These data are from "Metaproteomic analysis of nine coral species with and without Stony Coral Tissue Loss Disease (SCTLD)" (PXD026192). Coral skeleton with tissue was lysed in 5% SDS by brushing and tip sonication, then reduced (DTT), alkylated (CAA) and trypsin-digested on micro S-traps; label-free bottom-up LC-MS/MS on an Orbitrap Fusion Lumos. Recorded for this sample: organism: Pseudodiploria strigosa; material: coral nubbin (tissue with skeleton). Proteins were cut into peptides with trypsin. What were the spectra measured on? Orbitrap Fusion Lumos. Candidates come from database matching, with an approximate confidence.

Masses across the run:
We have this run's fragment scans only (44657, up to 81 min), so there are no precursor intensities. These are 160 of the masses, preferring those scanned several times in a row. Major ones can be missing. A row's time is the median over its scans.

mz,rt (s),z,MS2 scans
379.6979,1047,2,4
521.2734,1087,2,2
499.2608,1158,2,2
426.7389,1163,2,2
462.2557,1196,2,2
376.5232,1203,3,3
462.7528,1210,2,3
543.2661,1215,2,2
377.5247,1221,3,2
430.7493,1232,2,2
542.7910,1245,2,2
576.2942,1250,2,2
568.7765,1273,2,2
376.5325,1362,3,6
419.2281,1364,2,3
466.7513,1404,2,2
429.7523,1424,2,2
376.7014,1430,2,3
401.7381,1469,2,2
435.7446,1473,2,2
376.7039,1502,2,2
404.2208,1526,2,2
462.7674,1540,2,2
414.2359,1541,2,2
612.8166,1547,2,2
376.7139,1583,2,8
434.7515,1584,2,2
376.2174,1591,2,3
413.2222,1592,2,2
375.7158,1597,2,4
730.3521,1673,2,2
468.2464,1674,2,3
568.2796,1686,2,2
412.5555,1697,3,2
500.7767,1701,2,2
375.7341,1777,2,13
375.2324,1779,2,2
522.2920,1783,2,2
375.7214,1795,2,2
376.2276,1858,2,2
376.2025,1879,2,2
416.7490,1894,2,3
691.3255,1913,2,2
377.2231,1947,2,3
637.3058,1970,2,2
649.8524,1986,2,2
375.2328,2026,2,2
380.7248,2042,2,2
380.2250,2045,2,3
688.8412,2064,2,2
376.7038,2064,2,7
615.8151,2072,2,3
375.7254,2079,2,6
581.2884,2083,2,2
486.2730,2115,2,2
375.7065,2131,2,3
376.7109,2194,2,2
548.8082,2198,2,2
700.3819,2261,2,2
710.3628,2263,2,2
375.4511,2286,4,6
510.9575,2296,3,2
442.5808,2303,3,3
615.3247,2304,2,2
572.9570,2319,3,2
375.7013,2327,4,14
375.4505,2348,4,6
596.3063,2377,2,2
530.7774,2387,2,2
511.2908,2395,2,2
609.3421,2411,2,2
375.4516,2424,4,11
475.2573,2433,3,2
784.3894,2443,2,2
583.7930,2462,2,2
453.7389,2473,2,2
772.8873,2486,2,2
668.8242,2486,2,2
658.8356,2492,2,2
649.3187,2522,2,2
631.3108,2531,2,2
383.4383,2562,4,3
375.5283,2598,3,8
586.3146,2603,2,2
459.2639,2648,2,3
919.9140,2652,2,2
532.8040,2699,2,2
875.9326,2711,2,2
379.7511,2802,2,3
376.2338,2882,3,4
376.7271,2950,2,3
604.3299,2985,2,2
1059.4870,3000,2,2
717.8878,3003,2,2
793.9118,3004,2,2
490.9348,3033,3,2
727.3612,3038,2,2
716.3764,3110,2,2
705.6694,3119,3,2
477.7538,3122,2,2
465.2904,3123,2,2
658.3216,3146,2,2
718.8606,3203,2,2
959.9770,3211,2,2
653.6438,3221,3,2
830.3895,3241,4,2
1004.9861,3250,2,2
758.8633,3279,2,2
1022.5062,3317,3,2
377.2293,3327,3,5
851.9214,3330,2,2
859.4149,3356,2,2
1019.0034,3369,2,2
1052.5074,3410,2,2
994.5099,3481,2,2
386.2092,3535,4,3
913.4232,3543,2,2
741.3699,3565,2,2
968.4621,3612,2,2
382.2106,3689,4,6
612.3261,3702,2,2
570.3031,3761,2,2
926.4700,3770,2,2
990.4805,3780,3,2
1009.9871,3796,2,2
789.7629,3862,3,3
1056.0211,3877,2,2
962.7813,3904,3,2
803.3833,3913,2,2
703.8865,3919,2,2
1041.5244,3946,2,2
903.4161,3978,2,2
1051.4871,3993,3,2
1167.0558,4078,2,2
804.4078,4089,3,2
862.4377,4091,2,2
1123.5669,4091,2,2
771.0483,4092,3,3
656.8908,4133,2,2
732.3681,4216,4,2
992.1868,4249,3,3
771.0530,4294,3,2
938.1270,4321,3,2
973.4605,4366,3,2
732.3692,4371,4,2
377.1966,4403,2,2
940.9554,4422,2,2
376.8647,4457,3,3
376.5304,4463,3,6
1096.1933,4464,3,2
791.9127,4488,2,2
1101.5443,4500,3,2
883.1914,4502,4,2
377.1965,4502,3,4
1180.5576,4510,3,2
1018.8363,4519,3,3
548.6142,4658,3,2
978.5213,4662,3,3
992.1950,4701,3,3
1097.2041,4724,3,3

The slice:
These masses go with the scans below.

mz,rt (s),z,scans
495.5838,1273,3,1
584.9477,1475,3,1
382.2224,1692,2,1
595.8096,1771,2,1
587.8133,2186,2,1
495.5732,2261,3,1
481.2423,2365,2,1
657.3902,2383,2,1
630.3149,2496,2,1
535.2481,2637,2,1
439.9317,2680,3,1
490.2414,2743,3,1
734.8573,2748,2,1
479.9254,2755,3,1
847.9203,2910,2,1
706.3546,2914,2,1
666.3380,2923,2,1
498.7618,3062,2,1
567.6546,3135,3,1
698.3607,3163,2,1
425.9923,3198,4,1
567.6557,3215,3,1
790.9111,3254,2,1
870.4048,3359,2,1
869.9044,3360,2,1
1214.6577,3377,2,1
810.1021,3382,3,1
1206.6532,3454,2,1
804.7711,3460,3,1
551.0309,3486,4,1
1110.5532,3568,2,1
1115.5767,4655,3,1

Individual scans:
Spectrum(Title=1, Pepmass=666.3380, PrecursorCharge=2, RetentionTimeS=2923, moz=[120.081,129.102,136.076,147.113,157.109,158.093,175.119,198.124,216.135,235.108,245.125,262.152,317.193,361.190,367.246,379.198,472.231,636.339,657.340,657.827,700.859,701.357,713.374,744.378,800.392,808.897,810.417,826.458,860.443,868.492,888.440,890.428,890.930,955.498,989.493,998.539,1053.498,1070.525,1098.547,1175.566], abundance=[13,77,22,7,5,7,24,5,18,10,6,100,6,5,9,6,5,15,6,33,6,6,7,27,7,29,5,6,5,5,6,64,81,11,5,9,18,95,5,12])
Proposed sequence: RWEQLLEDSR, 0.99
Ions assigned: y1-H2O 157.109; y1-NH3 158.093; y1 175.119; y2-NH3 245.125; y2 262.152; b3 472.231; precursor-H2O²⁺ 657.340; precursor-NH3²⁺ 657.827; b5 713.374; b6 826.458; y7 860.443; b7 955.498; y8 989.493; b8-NH3 1053.498; b8 1070.525; y9 1175.566

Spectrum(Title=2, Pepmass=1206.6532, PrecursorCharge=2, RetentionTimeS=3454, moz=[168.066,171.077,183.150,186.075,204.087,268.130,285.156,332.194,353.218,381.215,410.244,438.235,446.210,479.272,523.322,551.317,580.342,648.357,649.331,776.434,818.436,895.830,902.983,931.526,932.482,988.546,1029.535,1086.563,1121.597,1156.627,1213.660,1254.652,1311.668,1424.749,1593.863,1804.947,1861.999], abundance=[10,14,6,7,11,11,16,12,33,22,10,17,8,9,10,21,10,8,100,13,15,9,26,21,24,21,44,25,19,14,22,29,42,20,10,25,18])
Proposed sequence: GLP(ox)GPIGPP(ox)GLLGPAGPP(ox)GLP(ox)GFQGK, 0.65
Ions assigned: int P(ox)G 171.077; int P(ox)GP 268.130; y3 332.194; int LP(ox)GP 381.215; b5 438.235; a6 523.322; b6 551.317; y6 649.331; b9 818.436; y19²⁺ 902.983; y9 932.482; b11 988.546; y10 1029.535; y11 1086.563; y24²⁺ 1121.597; y13 1254.652; y14 1311.668; y15 1424.749; b18 1593.863; y19 1804.947

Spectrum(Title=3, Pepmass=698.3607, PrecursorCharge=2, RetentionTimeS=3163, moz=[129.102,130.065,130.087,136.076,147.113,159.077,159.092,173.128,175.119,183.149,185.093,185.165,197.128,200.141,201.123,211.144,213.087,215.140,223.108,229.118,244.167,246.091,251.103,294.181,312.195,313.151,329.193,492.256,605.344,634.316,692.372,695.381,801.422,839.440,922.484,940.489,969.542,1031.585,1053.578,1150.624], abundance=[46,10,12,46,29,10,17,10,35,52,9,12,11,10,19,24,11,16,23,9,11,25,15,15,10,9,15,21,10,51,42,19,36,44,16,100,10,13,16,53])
Proposed sequence: MNPITFSIYPGR, 0.99
Ions assigned: immonium Y 136.076; int SI-CO 173.128; y1 175.119; int PI-CO 183.149; int IT-H2O 197.128; int SI 201.123; int PI 211.144; int IT 215.140; b2 246.091; y3 329.193; y4 492.256; y5 605.344; y6 692.372; y7 839.440; y8-H2O 922.484; y8 940.489; y9 1053.578; y10 1150.624

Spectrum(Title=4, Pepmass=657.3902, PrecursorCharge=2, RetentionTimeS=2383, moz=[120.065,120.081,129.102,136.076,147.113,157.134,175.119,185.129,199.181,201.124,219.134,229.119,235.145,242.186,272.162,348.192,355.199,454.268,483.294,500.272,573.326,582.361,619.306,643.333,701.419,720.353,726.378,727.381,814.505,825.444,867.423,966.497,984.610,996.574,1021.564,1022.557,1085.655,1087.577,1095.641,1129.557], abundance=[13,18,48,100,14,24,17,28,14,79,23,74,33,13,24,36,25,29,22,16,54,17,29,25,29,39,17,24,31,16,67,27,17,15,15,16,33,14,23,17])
Proposed sequence: VETGILKPGTVVT, 0.99
Ions assigned: y1 120.065; a2 201.124; y2 219.134; b2 229.119; int TGI 272.162; int PGTV 355.199; int PGTVV 454.268; b5 500.272; y6 573.326; y7 701.419; y8 814.505; y10 984.610; b10 996.574; y11 1085.655; b11 1095.641

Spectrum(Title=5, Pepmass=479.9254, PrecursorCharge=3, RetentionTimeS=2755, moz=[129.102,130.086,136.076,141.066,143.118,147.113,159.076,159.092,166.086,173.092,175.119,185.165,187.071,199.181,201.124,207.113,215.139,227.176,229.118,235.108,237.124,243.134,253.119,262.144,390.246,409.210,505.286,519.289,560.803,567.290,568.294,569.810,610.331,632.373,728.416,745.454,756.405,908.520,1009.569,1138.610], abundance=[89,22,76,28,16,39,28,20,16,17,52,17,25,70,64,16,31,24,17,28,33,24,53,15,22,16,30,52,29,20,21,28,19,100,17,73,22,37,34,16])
Proposed sequence: ADIETYLLEKSR, 0.99
Ions assigned: immonium Y 136.076; a2 159.076; y1 175.119; b2 187.071; int LL-CO 199.181; int DI-CO 201.124; int IE-CO 215.139; int LL 227.176; int DI 229.118; int IE 243.134; y3 390.246; y8²⁺ 505.286; y4 519.289; y9-H2O²⁺ 560.803; y9²⁺ 569.810; y5 632.373; y6 745.454; y7 908.520; y8 1009.569; y9 1138.610

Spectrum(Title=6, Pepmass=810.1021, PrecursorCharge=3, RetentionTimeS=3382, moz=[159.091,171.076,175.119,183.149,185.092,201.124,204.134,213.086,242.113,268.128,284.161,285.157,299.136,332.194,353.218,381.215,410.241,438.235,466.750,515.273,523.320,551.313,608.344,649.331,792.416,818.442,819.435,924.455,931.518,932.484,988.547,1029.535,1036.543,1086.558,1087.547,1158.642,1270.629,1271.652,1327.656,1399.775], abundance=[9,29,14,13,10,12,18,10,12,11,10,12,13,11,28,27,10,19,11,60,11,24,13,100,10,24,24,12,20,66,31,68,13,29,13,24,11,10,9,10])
Proposed sequence: GLP(ox)GPIGPP(ox)GLLGP(ox)AGPP(ox)GLP(ox)GFQGK, 0.70
Ions assigned: int P(ox)G 171.076; int P(ox)A 185.092; y2 204.134; int GP(ox)A 242.113; int P(ox)GP 268.128; b3 284.161; int GP(ox)AG 299.136; y3 332.194; int LP(ox)GP 381.215; a5 410.241; b5 438.235; y9²⁺ 466.750; y10²⁺ 515.273; b6 551.313; b7 608.344; y6 649.331; b9 818.442; y8 819.435; y9 932.484; b11 988.547; y10 1029.535; y11 1086.558; b13 1158.642; y13 1270.629; y14 1327.656; b16 1399.775

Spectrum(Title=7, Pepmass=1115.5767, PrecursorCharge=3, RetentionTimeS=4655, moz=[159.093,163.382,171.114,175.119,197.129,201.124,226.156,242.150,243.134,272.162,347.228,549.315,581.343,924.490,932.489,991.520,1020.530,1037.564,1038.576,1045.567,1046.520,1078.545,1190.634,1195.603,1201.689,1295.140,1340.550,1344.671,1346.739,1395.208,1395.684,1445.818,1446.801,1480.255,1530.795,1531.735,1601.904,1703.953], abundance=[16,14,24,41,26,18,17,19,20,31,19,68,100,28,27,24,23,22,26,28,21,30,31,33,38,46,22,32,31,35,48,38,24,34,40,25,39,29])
Proposed sequence: VALTGLTVAEYFRDEEGQDVLLFIDNIFR picked at isotope +1, 0.90
Ions assigned: b2 171.114; y1 175.119; int LTG 272.162; y4 549.315; y7 924.490; y8 1037.564; y8 M+1 1038.576; y21²⁺ 1295.140; y22²⁺ 1344.671; y11-H2O 1346.739; y23²⁺ 1395.208; y25²⁺ 1480.255; y26²⁺ 1530.795

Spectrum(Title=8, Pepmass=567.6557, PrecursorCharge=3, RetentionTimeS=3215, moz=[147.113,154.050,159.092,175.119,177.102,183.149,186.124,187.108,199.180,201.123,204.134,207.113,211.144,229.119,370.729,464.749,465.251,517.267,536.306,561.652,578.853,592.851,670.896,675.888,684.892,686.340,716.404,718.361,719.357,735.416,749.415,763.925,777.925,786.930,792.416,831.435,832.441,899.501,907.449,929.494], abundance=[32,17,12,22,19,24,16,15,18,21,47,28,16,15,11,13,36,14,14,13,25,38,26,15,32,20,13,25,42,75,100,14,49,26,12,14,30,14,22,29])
Proposed sequence: LRLSNRPAYLPSEGK, 0.90
Ions assigned: y1 147.113; y2-H2O 186.124; y2-NH3 187.108; y2 204.134; b6²⁺ 370.729; y5 517.267; b9²⁺ 536.306; precursor-H2O³⁺ 561.652; b10²⁺ 592.851; b12-H2O²⁺ 675.888; b12²⁺ 684.892; b13²⁺ 749.415; b14²⁺ 777.925

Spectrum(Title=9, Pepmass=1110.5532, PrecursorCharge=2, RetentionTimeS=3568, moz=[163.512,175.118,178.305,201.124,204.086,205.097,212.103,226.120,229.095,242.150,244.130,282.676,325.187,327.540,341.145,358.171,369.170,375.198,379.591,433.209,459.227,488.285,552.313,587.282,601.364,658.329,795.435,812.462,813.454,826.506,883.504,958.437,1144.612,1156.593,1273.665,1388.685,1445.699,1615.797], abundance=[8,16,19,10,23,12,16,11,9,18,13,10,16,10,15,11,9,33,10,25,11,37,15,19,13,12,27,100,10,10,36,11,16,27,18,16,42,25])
Proposed sequence: FGLDATAVGDEGGFAPNILNNK, 0.99
Ions assigned: b2 205.097; int PN 212.103; int NN 229.095; y2-NH3 244.130; int PNI 325.187; y3-NH3 358.171; y3 375.198; b4 433.209; y4 488.285; int PNILN 552.313; b6-H2O 587.282; y5 601.364; b7-H2O 658.329; y7-NH3 795.435; y7 812.462; y8 883.504; y11 1144.612; y12 1273.665; y13 1388.685; y14 1445.699; y16 1615.797

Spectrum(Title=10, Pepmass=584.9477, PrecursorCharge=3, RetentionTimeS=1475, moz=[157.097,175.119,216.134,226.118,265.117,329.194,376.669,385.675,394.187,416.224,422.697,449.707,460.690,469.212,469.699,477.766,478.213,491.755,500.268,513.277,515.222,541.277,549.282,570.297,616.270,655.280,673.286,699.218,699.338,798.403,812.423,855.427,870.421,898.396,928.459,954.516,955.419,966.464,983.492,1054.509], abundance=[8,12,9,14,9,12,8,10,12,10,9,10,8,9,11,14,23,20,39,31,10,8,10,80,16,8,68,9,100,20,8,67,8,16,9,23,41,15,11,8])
Proposed sequence: GDRGETGPQGVEGPSGPR, 0.99
Ions assigned: int GV 157.097; y1 175.119; int PQ 226.118; y3 329.194; b8-H2O²⁺ 376.669; b8²⁺ 385.675; y4 416.224; b9²⁺ 449.707; b10-H2O²⁺ 469.212; b10-NH3²⁺ 469.699; b10²⁺ 478.213; y5 513.277; b5 515.222; y6 570.297; b6 616.270; b7-H2O 655.280; b7 673.286; y7 699.338; y8 798.403; y9 855.427; b9 898.396; b10 955.419; y10-NH3 966.464; y10 983.492

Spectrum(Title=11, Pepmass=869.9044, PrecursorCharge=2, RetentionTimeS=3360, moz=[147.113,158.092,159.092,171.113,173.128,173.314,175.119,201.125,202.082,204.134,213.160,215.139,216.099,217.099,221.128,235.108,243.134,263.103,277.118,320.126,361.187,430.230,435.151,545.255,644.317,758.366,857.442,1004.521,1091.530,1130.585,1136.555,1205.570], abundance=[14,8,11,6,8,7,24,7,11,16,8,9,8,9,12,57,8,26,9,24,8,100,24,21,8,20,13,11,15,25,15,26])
Proposed sequence: DFGDVNSFVNVDPEGK, 0.99
Ions assigned: y1 147.113; int NS 202.082; y2 204.134; a2 235.108; b2 263.103; b3 320.126; int FVN 361.187; y4 430.230; b4 435.151; y5 545.255; y6 644.317; y7 758.366; y8 857.442; y10 1091.530; y11 1205.570

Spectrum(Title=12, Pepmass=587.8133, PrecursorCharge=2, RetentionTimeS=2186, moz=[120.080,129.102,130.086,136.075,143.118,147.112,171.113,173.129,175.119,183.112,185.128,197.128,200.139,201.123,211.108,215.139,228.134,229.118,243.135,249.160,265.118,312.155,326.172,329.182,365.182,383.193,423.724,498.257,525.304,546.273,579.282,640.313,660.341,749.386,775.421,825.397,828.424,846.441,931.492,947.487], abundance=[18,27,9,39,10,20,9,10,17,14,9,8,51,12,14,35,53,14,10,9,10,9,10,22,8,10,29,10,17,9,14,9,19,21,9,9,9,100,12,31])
Proposed sequence: NLTPGITEMAK, 0.99
Ions assigned: y1-H2O 129.102; y1-NH3 130.086; int GI-CO 143.118; y1 147.112; int GI 171.113; int LT-H2O 197.128; a2 200.139; y2-NH3 201.123; b2-NH3 211.108; int LT 215.139; b2 228.134; b3-NH3 312.155; b3 329.182; y8²⁺ 423.724; int PGITE 498.257; y5 579.282; y7 749.386; y8-H2O 828.424; y8 846.441; y9 947.487

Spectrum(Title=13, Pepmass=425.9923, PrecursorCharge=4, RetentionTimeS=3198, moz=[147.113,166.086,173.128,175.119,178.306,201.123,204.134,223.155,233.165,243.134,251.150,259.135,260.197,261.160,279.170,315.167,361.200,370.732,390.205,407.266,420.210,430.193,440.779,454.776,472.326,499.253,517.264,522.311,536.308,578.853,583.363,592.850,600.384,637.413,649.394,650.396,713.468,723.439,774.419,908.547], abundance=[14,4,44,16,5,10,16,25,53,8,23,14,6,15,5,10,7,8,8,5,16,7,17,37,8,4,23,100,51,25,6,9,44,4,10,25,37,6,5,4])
Same neutral mass as scan 8, at another charge and at about the same time. Shared peaks include that scan's b6²⁺, b9²⁺, b10²⁺, y1, y2 and y5.
Proposed sequence: LRLSNRPAYLPSEGK, 0.99
Ions assigned: y1 147.113; y2 204.134; y5²⁺ 259.135; y3-H2O 315.167; b6²⁺ 370.732; y4 420.210; b8²⁺ 454.776; y5-H2O 499.253; y5 517.264; b9²⁺ 536.308; b10²⁺ 592.850; b8 908.547

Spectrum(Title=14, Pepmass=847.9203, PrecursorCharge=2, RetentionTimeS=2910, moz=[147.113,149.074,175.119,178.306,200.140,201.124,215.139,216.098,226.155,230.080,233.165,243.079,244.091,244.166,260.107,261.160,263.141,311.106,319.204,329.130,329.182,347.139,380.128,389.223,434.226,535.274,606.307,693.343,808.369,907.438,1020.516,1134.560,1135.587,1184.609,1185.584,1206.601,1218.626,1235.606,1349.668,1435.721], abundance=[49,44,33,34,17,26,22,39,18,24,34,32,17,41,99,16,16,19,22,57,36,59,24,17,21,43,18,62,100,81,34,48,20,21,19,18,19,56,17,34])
Proposed sequence: no peptide assigned

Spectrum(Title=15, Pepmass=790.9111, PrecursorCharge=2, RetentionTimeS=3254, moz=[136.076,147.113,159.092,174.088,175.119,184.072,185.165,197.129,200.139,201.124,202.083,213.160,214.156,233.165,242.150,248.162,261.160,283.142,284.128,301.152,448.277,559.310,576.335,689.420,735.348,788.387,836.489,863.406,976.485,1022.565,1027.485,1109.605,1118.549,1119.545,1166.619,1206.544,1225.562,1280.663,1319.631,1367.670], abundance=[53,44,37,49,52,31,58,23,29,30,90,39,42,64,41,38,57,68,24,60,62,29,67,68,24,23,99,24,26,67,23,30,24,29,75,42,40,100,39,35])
Proposed sequence: NSVNGSWFIQSLTK, 0.99
Ions assigned: y1 147.113; immonium W 159.092; a2 174.088; b2-H2O 184.072; int SL 201.124; b2 202.083; int IQ-CO 214.156; int FI-CO 233.165; int IQ 242.150; y2 248.162; int FI 261.160; b3-H2O 283.142; b3 301.152; y4 448.277; y5-NH3 559.310; y5 576.335; y6 689.420; y7 836.489; y8 1022.565; y9 1109.605; y10 1166.619; y11 1280.663

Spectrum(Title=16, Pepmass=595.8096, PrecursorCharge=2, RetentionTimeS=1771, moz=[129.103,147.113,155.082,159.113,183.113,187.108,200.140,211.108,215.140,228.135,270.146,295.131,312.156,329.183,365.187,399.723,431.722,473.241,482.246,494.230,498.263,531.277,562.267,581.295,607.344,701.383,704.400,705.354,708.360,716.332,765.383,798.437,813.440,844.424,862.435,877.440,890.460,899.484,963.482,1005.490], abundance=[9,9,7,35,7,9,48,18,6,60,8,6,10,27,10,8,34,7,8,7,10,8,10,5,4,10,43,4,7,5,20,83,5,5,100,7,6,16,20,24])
Against scan 12, the neutral mass is about 15.99 Da heavier. The peaks in common include that scan's b2, b3 and y1. Shifted by that mass, divided by the ion's charge: scan 12's y7 to 765.383, y8 to 862.435, y8²⁺ to 431.722, y9 to 963.482.
Proposed sequence: NLTPGITEM(ox)AK, 0.99
Ions assigned: y1-H2O 129.103; y1 147.113; int PG 155.082; a2 200.140; b2-NH3 211.108; int LT 215.140; b2 228.135; b3-NH3 312.156; b3 329.183; y3 365.187; y8-CH4SO²⁺ 399.723; y8²⁺ 431.722; y9-H2O²⁺ 473.241; y9²⁺ 482.246; y4 494.230; y5-CH4SO 531.277; y7-CH4SO 701.383; y6 708.360; y7 765.383; y8-CH4SO 798.437; y8-H2O 844.424; y8 862.435; y9-CH4SO 899.484; y9 963.482

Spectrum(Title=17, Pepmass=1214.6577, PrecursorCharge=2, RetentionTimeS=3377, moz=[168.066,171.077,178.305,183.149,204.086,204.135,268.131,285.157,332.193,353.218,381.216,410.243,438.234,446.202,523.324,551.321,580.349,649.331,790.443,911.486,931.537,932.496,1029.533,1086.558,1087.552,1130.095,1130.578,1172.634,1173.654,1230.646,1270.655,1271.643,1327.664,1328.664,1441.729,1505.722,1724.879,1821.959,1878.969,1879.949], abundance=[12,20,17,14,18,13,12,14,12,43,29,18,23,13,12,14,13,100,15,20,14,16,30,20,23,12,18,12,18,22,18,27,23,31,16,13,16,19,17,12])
Proposed sequence: GLP(ox)GPIGPP(ox)GLLGP(ox)AGPP(ox)GLP(ox)GFQGK, 0.35
Ions assigned: y2 204.135; int P(ox)GP 268.131; y3 332.193; int LP(ox)GP 381.216; a5 410.243; b5 438.234; int P(ox)GFQ 446.202; a6 523.324; b6 551.321; y6 649.331; y9 932.496; y10 1029.533; y11 1086.558; y11 M+1 1087.552; y13 1270.655; y14 1327.664; y14 M+1 1328.664

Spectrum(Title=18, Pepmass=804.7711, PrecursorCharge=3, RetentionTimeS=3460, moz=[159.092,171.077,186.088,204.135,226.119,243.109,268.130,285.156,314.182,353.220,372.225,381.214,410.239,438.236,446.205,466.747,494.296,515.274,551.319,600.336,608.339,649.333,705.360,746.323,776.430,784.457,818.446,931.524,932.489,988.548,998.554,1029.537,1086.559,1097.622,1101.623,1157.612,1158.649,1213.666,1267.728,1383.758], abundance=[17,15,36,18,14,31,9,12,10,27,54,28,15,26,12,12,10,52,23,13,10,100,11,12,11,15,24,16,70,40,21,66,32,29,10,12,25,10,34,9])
Proposed sequence: GLP(ox)GPIGPP(ox)GLLGPAGPP(ox)GLP(ox)GFQGK, 0.65
Ions assigned: int P(ox)G 171.077; int QG 186.088; y2 204.135; int GPA 226.119; int P(ox)GP 268.130; y3-H2O 314.182; int LP(ox)GP 381.214; a5 410.239; b5 438.236; int P(ox)GFQ 446.205; y9²⁺ 466.747; int PP(ox)GLL 494.296; y10²⁺ 515.274; b6 551.319; b7 608.339; y6 649.333; b9 818.446; y9 932.489; b11 988.548; y10 1029.537; y11 1086.559; b12 1101.623; y12 1157.612; b13 1158.649; b16 1383.758

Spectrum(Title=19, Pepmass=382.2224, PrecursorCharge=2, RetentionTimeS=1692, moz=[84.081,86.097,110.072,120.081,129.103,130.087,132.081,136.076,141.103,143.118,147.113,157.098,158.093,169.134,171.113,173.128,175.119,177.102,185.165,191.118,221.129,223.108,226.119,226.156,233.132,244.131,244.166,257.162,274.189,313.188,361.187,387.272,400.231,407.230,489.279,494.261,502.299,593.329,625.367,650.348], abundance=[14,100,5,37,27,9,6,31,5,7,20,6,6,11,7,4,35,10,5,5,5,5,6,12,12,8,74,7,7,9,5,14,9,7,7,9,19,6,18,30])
Proposed sequence: LGVSYPK, 0.95
Ions assigned: immonium K-NH3 84.081; immonium L/I 86.097; y1-H2O 129.103; y1-NH3 130.087; immonium Y 136.076; a2 143.118; y1 147.113; int GV 157.098; b2 171.113; int GVS-H2O 226.119; y2-H2O 226.156; int GVS 244.131; y2 244.166; y3 407.230; y4 494.261; y5 593.329; y6 650.348

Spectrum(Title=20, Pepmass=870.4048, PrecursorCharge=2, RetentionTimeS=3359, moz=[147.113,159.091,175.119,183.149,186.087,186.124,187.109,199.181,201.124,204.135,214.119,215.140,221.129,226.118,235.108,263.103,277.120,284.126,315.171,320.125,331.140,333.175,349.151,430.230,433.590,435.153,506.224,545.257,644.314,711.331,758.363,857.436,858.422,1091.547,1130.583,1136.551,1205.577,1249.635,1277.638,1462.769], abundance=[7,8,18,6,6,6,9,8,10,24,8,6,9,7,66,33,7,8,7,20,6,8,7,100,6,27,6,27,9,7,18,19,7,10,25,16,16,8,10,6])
Proposed sequence: DFGDVNSFVNVDPEGK picked at isotope +1, 0.99
Ions assigned: y1 147.113; y2-H2O 186.124; y2-NH3 187.109; y2 204.135; int VN 214.119; a2 235.108; b2 263.103; int PEG 284.126; y3-H2O 315.171; b3 320.125; int NSF-H2O 331.140; y3 333.175; int NSF 349.151; y4 430.230; b4 435.153; y5 545.257; y7 758.363; y8 857.436; y10 1091.547; y11 1205.577

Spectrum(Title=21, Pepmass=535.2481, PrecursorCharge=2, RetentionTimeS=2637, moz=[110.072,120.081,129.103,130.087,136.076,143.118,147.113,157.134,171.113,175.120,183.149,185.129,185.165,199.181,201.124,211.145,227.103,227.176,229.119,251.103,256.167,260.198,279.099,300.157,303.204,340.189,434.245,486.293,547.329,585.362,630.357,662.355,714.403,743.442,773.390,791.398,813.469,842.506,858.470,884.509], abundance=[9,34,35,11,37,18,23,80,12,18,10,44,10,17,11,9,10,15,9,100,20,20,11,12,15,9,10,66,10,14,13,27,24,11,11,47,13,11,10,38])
Proposed sequence: DYEDLMGVK, 0.99
Ions assigned: y1-H2O 129.103; y1-NH3 130.087; immonium Y 136.076; y1 147.113; a2 251.103; b2 279.099; y3 303.204; y4 434.245; y5 547.329; y6 662.355; y7-H2O 773.390; y7 791.398

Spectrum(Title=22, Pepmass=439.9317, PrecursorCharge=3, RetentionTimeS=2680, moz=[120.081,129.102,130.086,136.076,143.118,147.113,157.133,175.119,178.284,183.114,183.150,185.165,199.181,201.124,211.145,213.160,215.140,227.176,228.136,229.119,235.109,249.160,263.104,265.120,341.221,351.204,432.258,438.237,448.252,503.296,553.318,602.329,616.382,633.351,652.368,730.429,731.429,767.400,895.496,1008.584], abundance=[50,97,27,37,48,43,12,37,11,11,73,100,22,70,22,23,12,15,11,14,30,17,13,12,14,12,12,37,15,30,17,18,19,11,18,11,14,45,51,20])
Proposed sequence: LVPLKDTISGFK, 0.99
Ions assigned: immonium F 120.081; y1-H2O 129.102; y1-NH3 130.086; y1 147.113; int IS-H2O 183.114; int PL-CO 183.150; a2 185.165; int IS 201.124; int PL 211.145; b2 213.160; int TI 215.140; y3 351.204; y4 438.237; y8²⁺ 448.252; y10²⁺ 553.318; y6 652.368; y7 767.400; y8 895.496; y9 1008.584

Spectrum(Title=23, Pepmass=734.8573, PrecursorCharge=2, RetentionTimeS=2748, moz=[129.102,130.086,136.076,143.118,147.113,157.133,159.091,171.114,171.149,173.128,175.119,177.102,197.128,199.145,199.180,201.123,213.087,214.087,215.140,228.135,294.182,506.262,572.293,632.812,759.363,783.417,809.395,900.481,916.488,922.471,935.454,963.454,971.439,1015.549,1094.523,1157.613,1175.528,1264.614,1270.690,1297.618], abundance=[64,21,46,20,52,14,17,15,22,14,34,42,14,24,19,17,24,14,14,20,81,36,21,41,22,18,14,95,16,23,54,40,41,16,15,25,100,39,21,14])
Proposed sequence: GFPNRMPYPDFK, 0.90
Ions assigned: y1-H2O 129.102; y1-NH3 130.086; immonium Y 136.076; y1 147.113; a2 177.102; int PD 213.087; y2 294.182; y4 506.262; b5 572.293; y10²⁺ 632.812; int PNRMPY 759.363; a8 935.454; b8 963.454; b10 1175.528; y10 1264.614

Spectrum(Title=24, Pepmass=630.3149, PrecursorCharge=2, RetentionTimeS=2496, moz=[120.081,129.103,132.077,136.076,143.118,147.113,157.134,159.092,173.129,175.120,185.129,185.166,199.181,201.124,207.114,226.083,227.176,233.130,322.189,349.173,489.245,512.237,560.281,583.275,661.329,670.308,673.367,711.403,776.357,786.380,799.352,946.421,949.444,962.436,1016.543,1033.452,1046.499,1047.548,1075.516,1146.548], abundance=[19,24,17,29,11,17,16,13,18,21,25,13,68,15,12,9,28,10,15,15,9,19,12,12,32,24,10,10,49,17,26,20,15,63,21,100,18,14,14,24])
Proposed sequence: ILSFESAYSDK, 0.99
Ions assigned: immonium F 120.081; y1-H2O 129.103; immonium Y 136.076; y1 147.113; int LS-CO 173.129; a2 199.181; int LS 201.124; b2 227.176; y3 349.173; y4 512.237; y5 583.275; y6 670.308; y7 799.352; y8 946.421; y9 1033.452
Probable co-eluting peptide: LAIWDTAGQER [z=2] - y1 175.120; b2 185.129; y4 489.245; y5 560.281; y6 661.329; y7 776.357; y8 962.436; y9 1075.516

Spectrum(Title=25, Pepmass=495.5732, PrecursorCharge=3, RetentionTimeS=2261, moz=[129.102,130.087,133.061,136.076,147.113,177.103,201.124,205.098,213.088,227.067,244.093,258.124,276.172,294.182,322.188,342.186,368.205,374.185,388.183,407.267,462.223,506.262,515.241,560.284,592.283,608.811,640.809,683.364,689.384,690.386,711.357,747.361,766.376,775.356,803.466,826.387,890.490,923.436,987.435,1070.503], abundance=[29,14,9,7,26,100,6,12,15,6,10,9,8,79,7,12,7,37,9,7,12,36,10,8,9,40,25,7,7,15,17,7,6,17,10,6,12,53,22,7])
Relative to scan 23, this peptide measures about 16.00 Da heavier. Recurring here: that scan's y1, y2 and y4. Shifted by that mass, divided by the ion's charge: scan 23's y10²⁺ to 640.809.
Proposed sequence: GFPNRM(ox)PYPDFK, 0.99
Ions assigned: y1-H2O 129.102; y1-NH3 130.087; immonium Y 136.076; y1 147.113; a2 177.103; b2 205.098; int PD 213.088; y2-H2O 276.172; y2 294.182; int PNR 368.205; y4 506.262; int PNRM(ox) 515.241; y9-CH4SO²⁺ 560.284; y9²⁺ 592.283; y10-CH4SO²⁺ 608.811; y10²⁺ 640.809; y6 766.376; int PNRM(ox)PY 775.356

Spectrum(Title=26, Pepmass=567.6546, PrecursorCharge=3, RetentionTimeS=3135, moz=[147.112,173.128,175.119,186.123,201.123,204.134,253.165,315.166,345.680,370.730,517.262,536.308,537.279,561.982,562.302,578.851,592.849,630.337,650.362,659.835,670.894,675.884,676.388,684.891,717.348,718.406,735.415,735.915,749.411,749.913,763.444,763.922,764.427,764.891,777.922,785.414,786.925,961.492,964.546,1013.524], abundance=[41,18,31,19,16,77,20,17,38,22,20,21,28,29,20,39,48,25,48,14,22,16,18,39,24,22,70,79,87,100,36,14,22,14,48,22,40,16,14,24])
The same neutral mass as scan 13, at another charge. Recurring here: that scan's b6²⁺, b9²⁺, b10²⁺, y1, y2 and y5.
Proposed sequence: LRLSNRPAYLPSEGK, 0.99
Ions assigned: y1 147.112; int LS-CO 173.128; y2-H2O 186.123; int LS 201.123; y2 204.134; b2-NH3 253.165; y3-H2O 315.166; b6²⁺ 370.730; y5 517.262; b9²⁺ 536.308; precursor-NH3³⁺ 561.982; b10²⁺ 592.849; y12²⁺ 659.835; b12-H2O²⁺ 675.884; b12-H2O²⁺ M+1 676.388; b12²⁺ 684.891; b13²⁺ 749.411; b13²⁺ M+1 749.913; b14²⁺ 777.922; y9 961.492

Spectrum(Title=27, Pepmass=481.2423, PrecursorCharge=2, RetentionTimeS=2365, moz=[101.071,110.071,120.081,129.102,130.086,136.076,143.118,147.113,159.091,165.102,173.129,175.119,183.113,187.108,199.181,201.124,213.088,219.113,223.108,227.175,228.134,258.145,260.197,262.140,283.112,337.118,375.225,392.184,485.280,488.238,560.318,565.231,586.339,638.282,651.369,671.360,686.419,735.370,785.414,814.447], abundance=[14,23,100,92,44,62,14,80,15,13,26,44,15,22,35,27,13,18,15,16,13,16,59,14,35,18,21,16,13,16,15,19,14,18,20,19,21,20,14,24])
Proposed sequence: M(ox)YYLDLK, 0.85
Ions assigned: y1-H2O 129.102; y1-NH3 130.086; immonium Y 136.076; y1 147.113; y2 260.197; a2 283.112; y3 375.225; int YLD 392.184; b5-CH4SO 638.282; y5 651.369; y6 814.447

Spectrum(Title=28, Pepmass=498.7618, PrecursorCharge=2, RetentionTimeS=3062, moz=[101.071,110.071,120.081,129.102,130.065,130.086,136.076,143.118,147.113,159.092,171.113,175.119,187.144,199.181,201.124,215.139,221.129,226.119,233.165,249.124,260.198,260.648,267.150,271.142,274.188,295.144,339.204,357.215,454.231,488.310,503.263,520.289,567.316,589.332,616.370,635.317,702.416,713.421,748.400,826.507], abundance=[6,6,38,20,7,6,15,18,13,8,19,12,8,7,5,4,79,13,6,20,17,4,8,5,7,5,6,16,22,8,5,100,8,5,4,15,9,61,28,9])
Proposed sequence: TFLDM(ox)VVR, 0.60
Ions assigned: immonium F 120.081; y1 175.119; a2 221.129; b2 249.124; y4²⁺ 260.648; y2 274.188; y4-NH3 503.263; y4 520.289; y5 635.317; y6 748.400

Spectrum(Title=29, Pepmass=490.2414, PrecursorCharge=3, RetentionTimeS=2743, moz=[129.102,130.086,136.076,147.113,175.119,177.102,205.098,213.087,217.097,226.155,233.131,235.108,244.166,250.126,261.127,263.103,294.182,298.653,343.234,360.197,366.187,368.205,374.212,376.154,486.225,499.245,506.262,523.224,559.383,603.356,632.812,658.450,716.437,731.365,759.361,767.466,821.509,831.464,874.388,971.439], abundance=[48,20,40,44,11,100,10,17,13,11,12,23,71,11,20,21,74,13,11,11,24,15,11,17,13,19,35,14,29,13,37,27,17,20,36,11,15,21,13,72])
Same neutral mass as scan 23, in a different charge state and at about the same time. Recurring here: scan 23's y1, y2, y4 and y10²⁺.
Proposed sequence: GFPNRMPYPDFK, 0.90
Ions assigned: y1-H2O 129.102; y1-NH3 130.086; immonium Y 136.076; y1 147.113; a2 177.102; b2 205.098; y2 294.182; int PNR 368.205; int YPD 376.154; int PNRM 499.245; y4 506.262; int YPDF 523.224; y10²⁺ 632.812; int PNRMPY 759.361

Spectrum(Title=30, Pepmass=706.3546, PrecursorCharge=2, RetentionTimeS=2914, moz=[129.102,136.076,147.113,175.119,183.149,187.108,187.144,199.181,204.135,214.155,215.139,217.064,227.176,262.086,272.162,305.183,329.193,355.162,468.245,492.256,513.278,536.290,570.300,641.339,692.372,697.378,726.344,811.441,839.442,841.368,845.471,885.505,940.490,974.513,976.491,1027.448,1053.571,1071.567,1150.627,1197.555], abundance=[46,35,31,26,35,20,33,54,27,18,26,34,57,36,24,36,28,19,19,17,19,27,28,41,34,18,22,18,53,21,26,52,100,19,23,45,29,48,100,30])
Against scan 3, this peptide measures about 15.99 Da heavier. Shared peaks include scan 3's y1, y3, y4, y6, y7, y8, y9 and y10. Shifted by that mass: that scan's b2 to 262.086.
Proposed sequence: M(ox)NPITFSIYPGR, 0.99
Ions assigned: immonium Y 136.076; y1 175.119; b2 262.086; y3 329.193; y4 492.256; y6 692.372; y7 839.442; y8 940.490; y9 1053.571; y10 1150.627

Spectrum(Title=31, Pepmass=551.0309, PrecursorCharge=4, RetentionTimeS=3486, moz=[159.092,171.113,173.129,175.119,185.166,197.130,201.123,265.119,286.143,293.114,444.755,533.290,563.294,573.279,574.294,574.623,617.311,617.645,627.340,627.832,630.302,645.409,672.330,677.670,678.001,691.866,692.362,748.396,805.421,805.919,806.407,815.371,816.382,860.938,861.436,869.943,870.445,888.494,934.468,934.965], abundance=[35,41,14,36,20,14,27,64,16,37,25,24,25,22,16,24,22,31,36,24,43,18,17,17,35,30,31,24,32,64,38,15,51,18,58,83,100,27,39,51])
Proposed sequence: AVYEENLEHLDSVRRENK, 0.90
Ions assigned: b2 171.113; y7²⁺ 444.755; y10²⁺ 627.340; y16³⁺ 677.670; y16³⁺ M+1 678.001; y11²⁺ 691.866; y11²⁺ M+1 692.362; y12²⁺ 748.396; y13²⁺ 805.421; y14-H2O²⁺ 860.938; y14-NH3²⁺ 861.436; y14²⁺ 869.943; y14²⁺ M+1 870.445; y7 888.494; y15²⁺ 934.468; y15²⁺ M+1 934.965

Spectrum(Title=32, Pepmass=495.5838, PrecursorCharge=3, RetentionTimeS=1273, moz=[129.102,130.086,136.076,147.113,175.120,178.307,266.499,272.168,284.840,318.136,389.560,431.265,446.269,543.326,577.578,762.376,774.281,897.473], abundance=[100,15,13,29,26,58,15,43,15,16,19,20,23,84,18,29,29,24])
Proposed sequence: unidentified

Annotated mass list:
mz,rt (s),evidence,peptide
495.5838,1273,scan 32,unassigned
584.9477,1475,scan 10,GDRGETGPQGVEGPSGPR
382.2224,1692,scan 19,LGVSYPK
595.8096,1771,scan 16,NLTPGITEM(ox)AK
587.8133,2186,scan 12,NLTPGITEMAK
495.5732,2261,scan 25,GFPNRM(ox)PYPDFK
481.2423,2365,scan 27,M(ox)YYLDLK
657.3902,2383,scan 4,VETGILKPGTVVT
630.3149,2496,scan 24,ILSFESAYSDK
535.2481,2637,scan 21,DYEDLMGVK
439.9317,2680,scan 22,LVPLKDTISGFK
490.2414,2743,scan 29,GFPNRMPYPDFK
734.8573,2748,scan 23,GFPNRMPYPDFK
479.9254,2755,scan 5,ADIETYLLEKSR
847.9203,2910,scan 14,unassigned
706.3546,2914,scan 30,M(ox)NPITFSIYPGR
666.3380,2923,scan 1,RWEQLLEDSR
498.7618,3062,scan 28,TFLDM(ox)VVR (uncertain)
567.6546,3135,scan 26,LRLSNRPAYLPSEGK
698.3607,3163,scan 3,MNPITFSIYPGR
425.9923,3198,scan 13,LRLSNRPAYLPSEGK
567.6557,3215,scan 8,LRLSNRPAYLPSEGK
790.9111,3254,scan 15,NSVNGSWFIQSLTK
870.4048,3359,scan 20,DFGDVNSFVNVDPEGK picked at isotope +1
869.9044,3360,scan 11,DFGDVNSFVNVDPEGK
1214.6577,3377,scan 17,GLP(ox)GPIGPP(ox)GLLGP(ox)AGPP(ox)GLP(ox)GFQGK (only a guess)
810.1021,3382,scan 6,GLP(ox)GPIGPP(ox)GLLGP(ox)AGPP(ox)GLP(ox)GFQGK (uncertain)
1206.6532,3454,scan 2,GLP(ox)GPIGPP(ox)GLLGPAGPP(ox)GLP(ox)GFQGK (uncertain)
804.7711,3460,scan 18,GLP(ox)GPIGPP(ox)GLLGPAGPP(ox)GLP(ox)GFQGK (uncertain)
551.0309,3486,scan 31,AVYEENLEHLDSVRRENK
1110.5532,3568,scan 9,FGLDATAVGDEGGFAPNILNNK
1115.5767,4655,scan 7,VALTGLTVAEYFRDEEGQDVLLFIDNIFR picked at isotope +1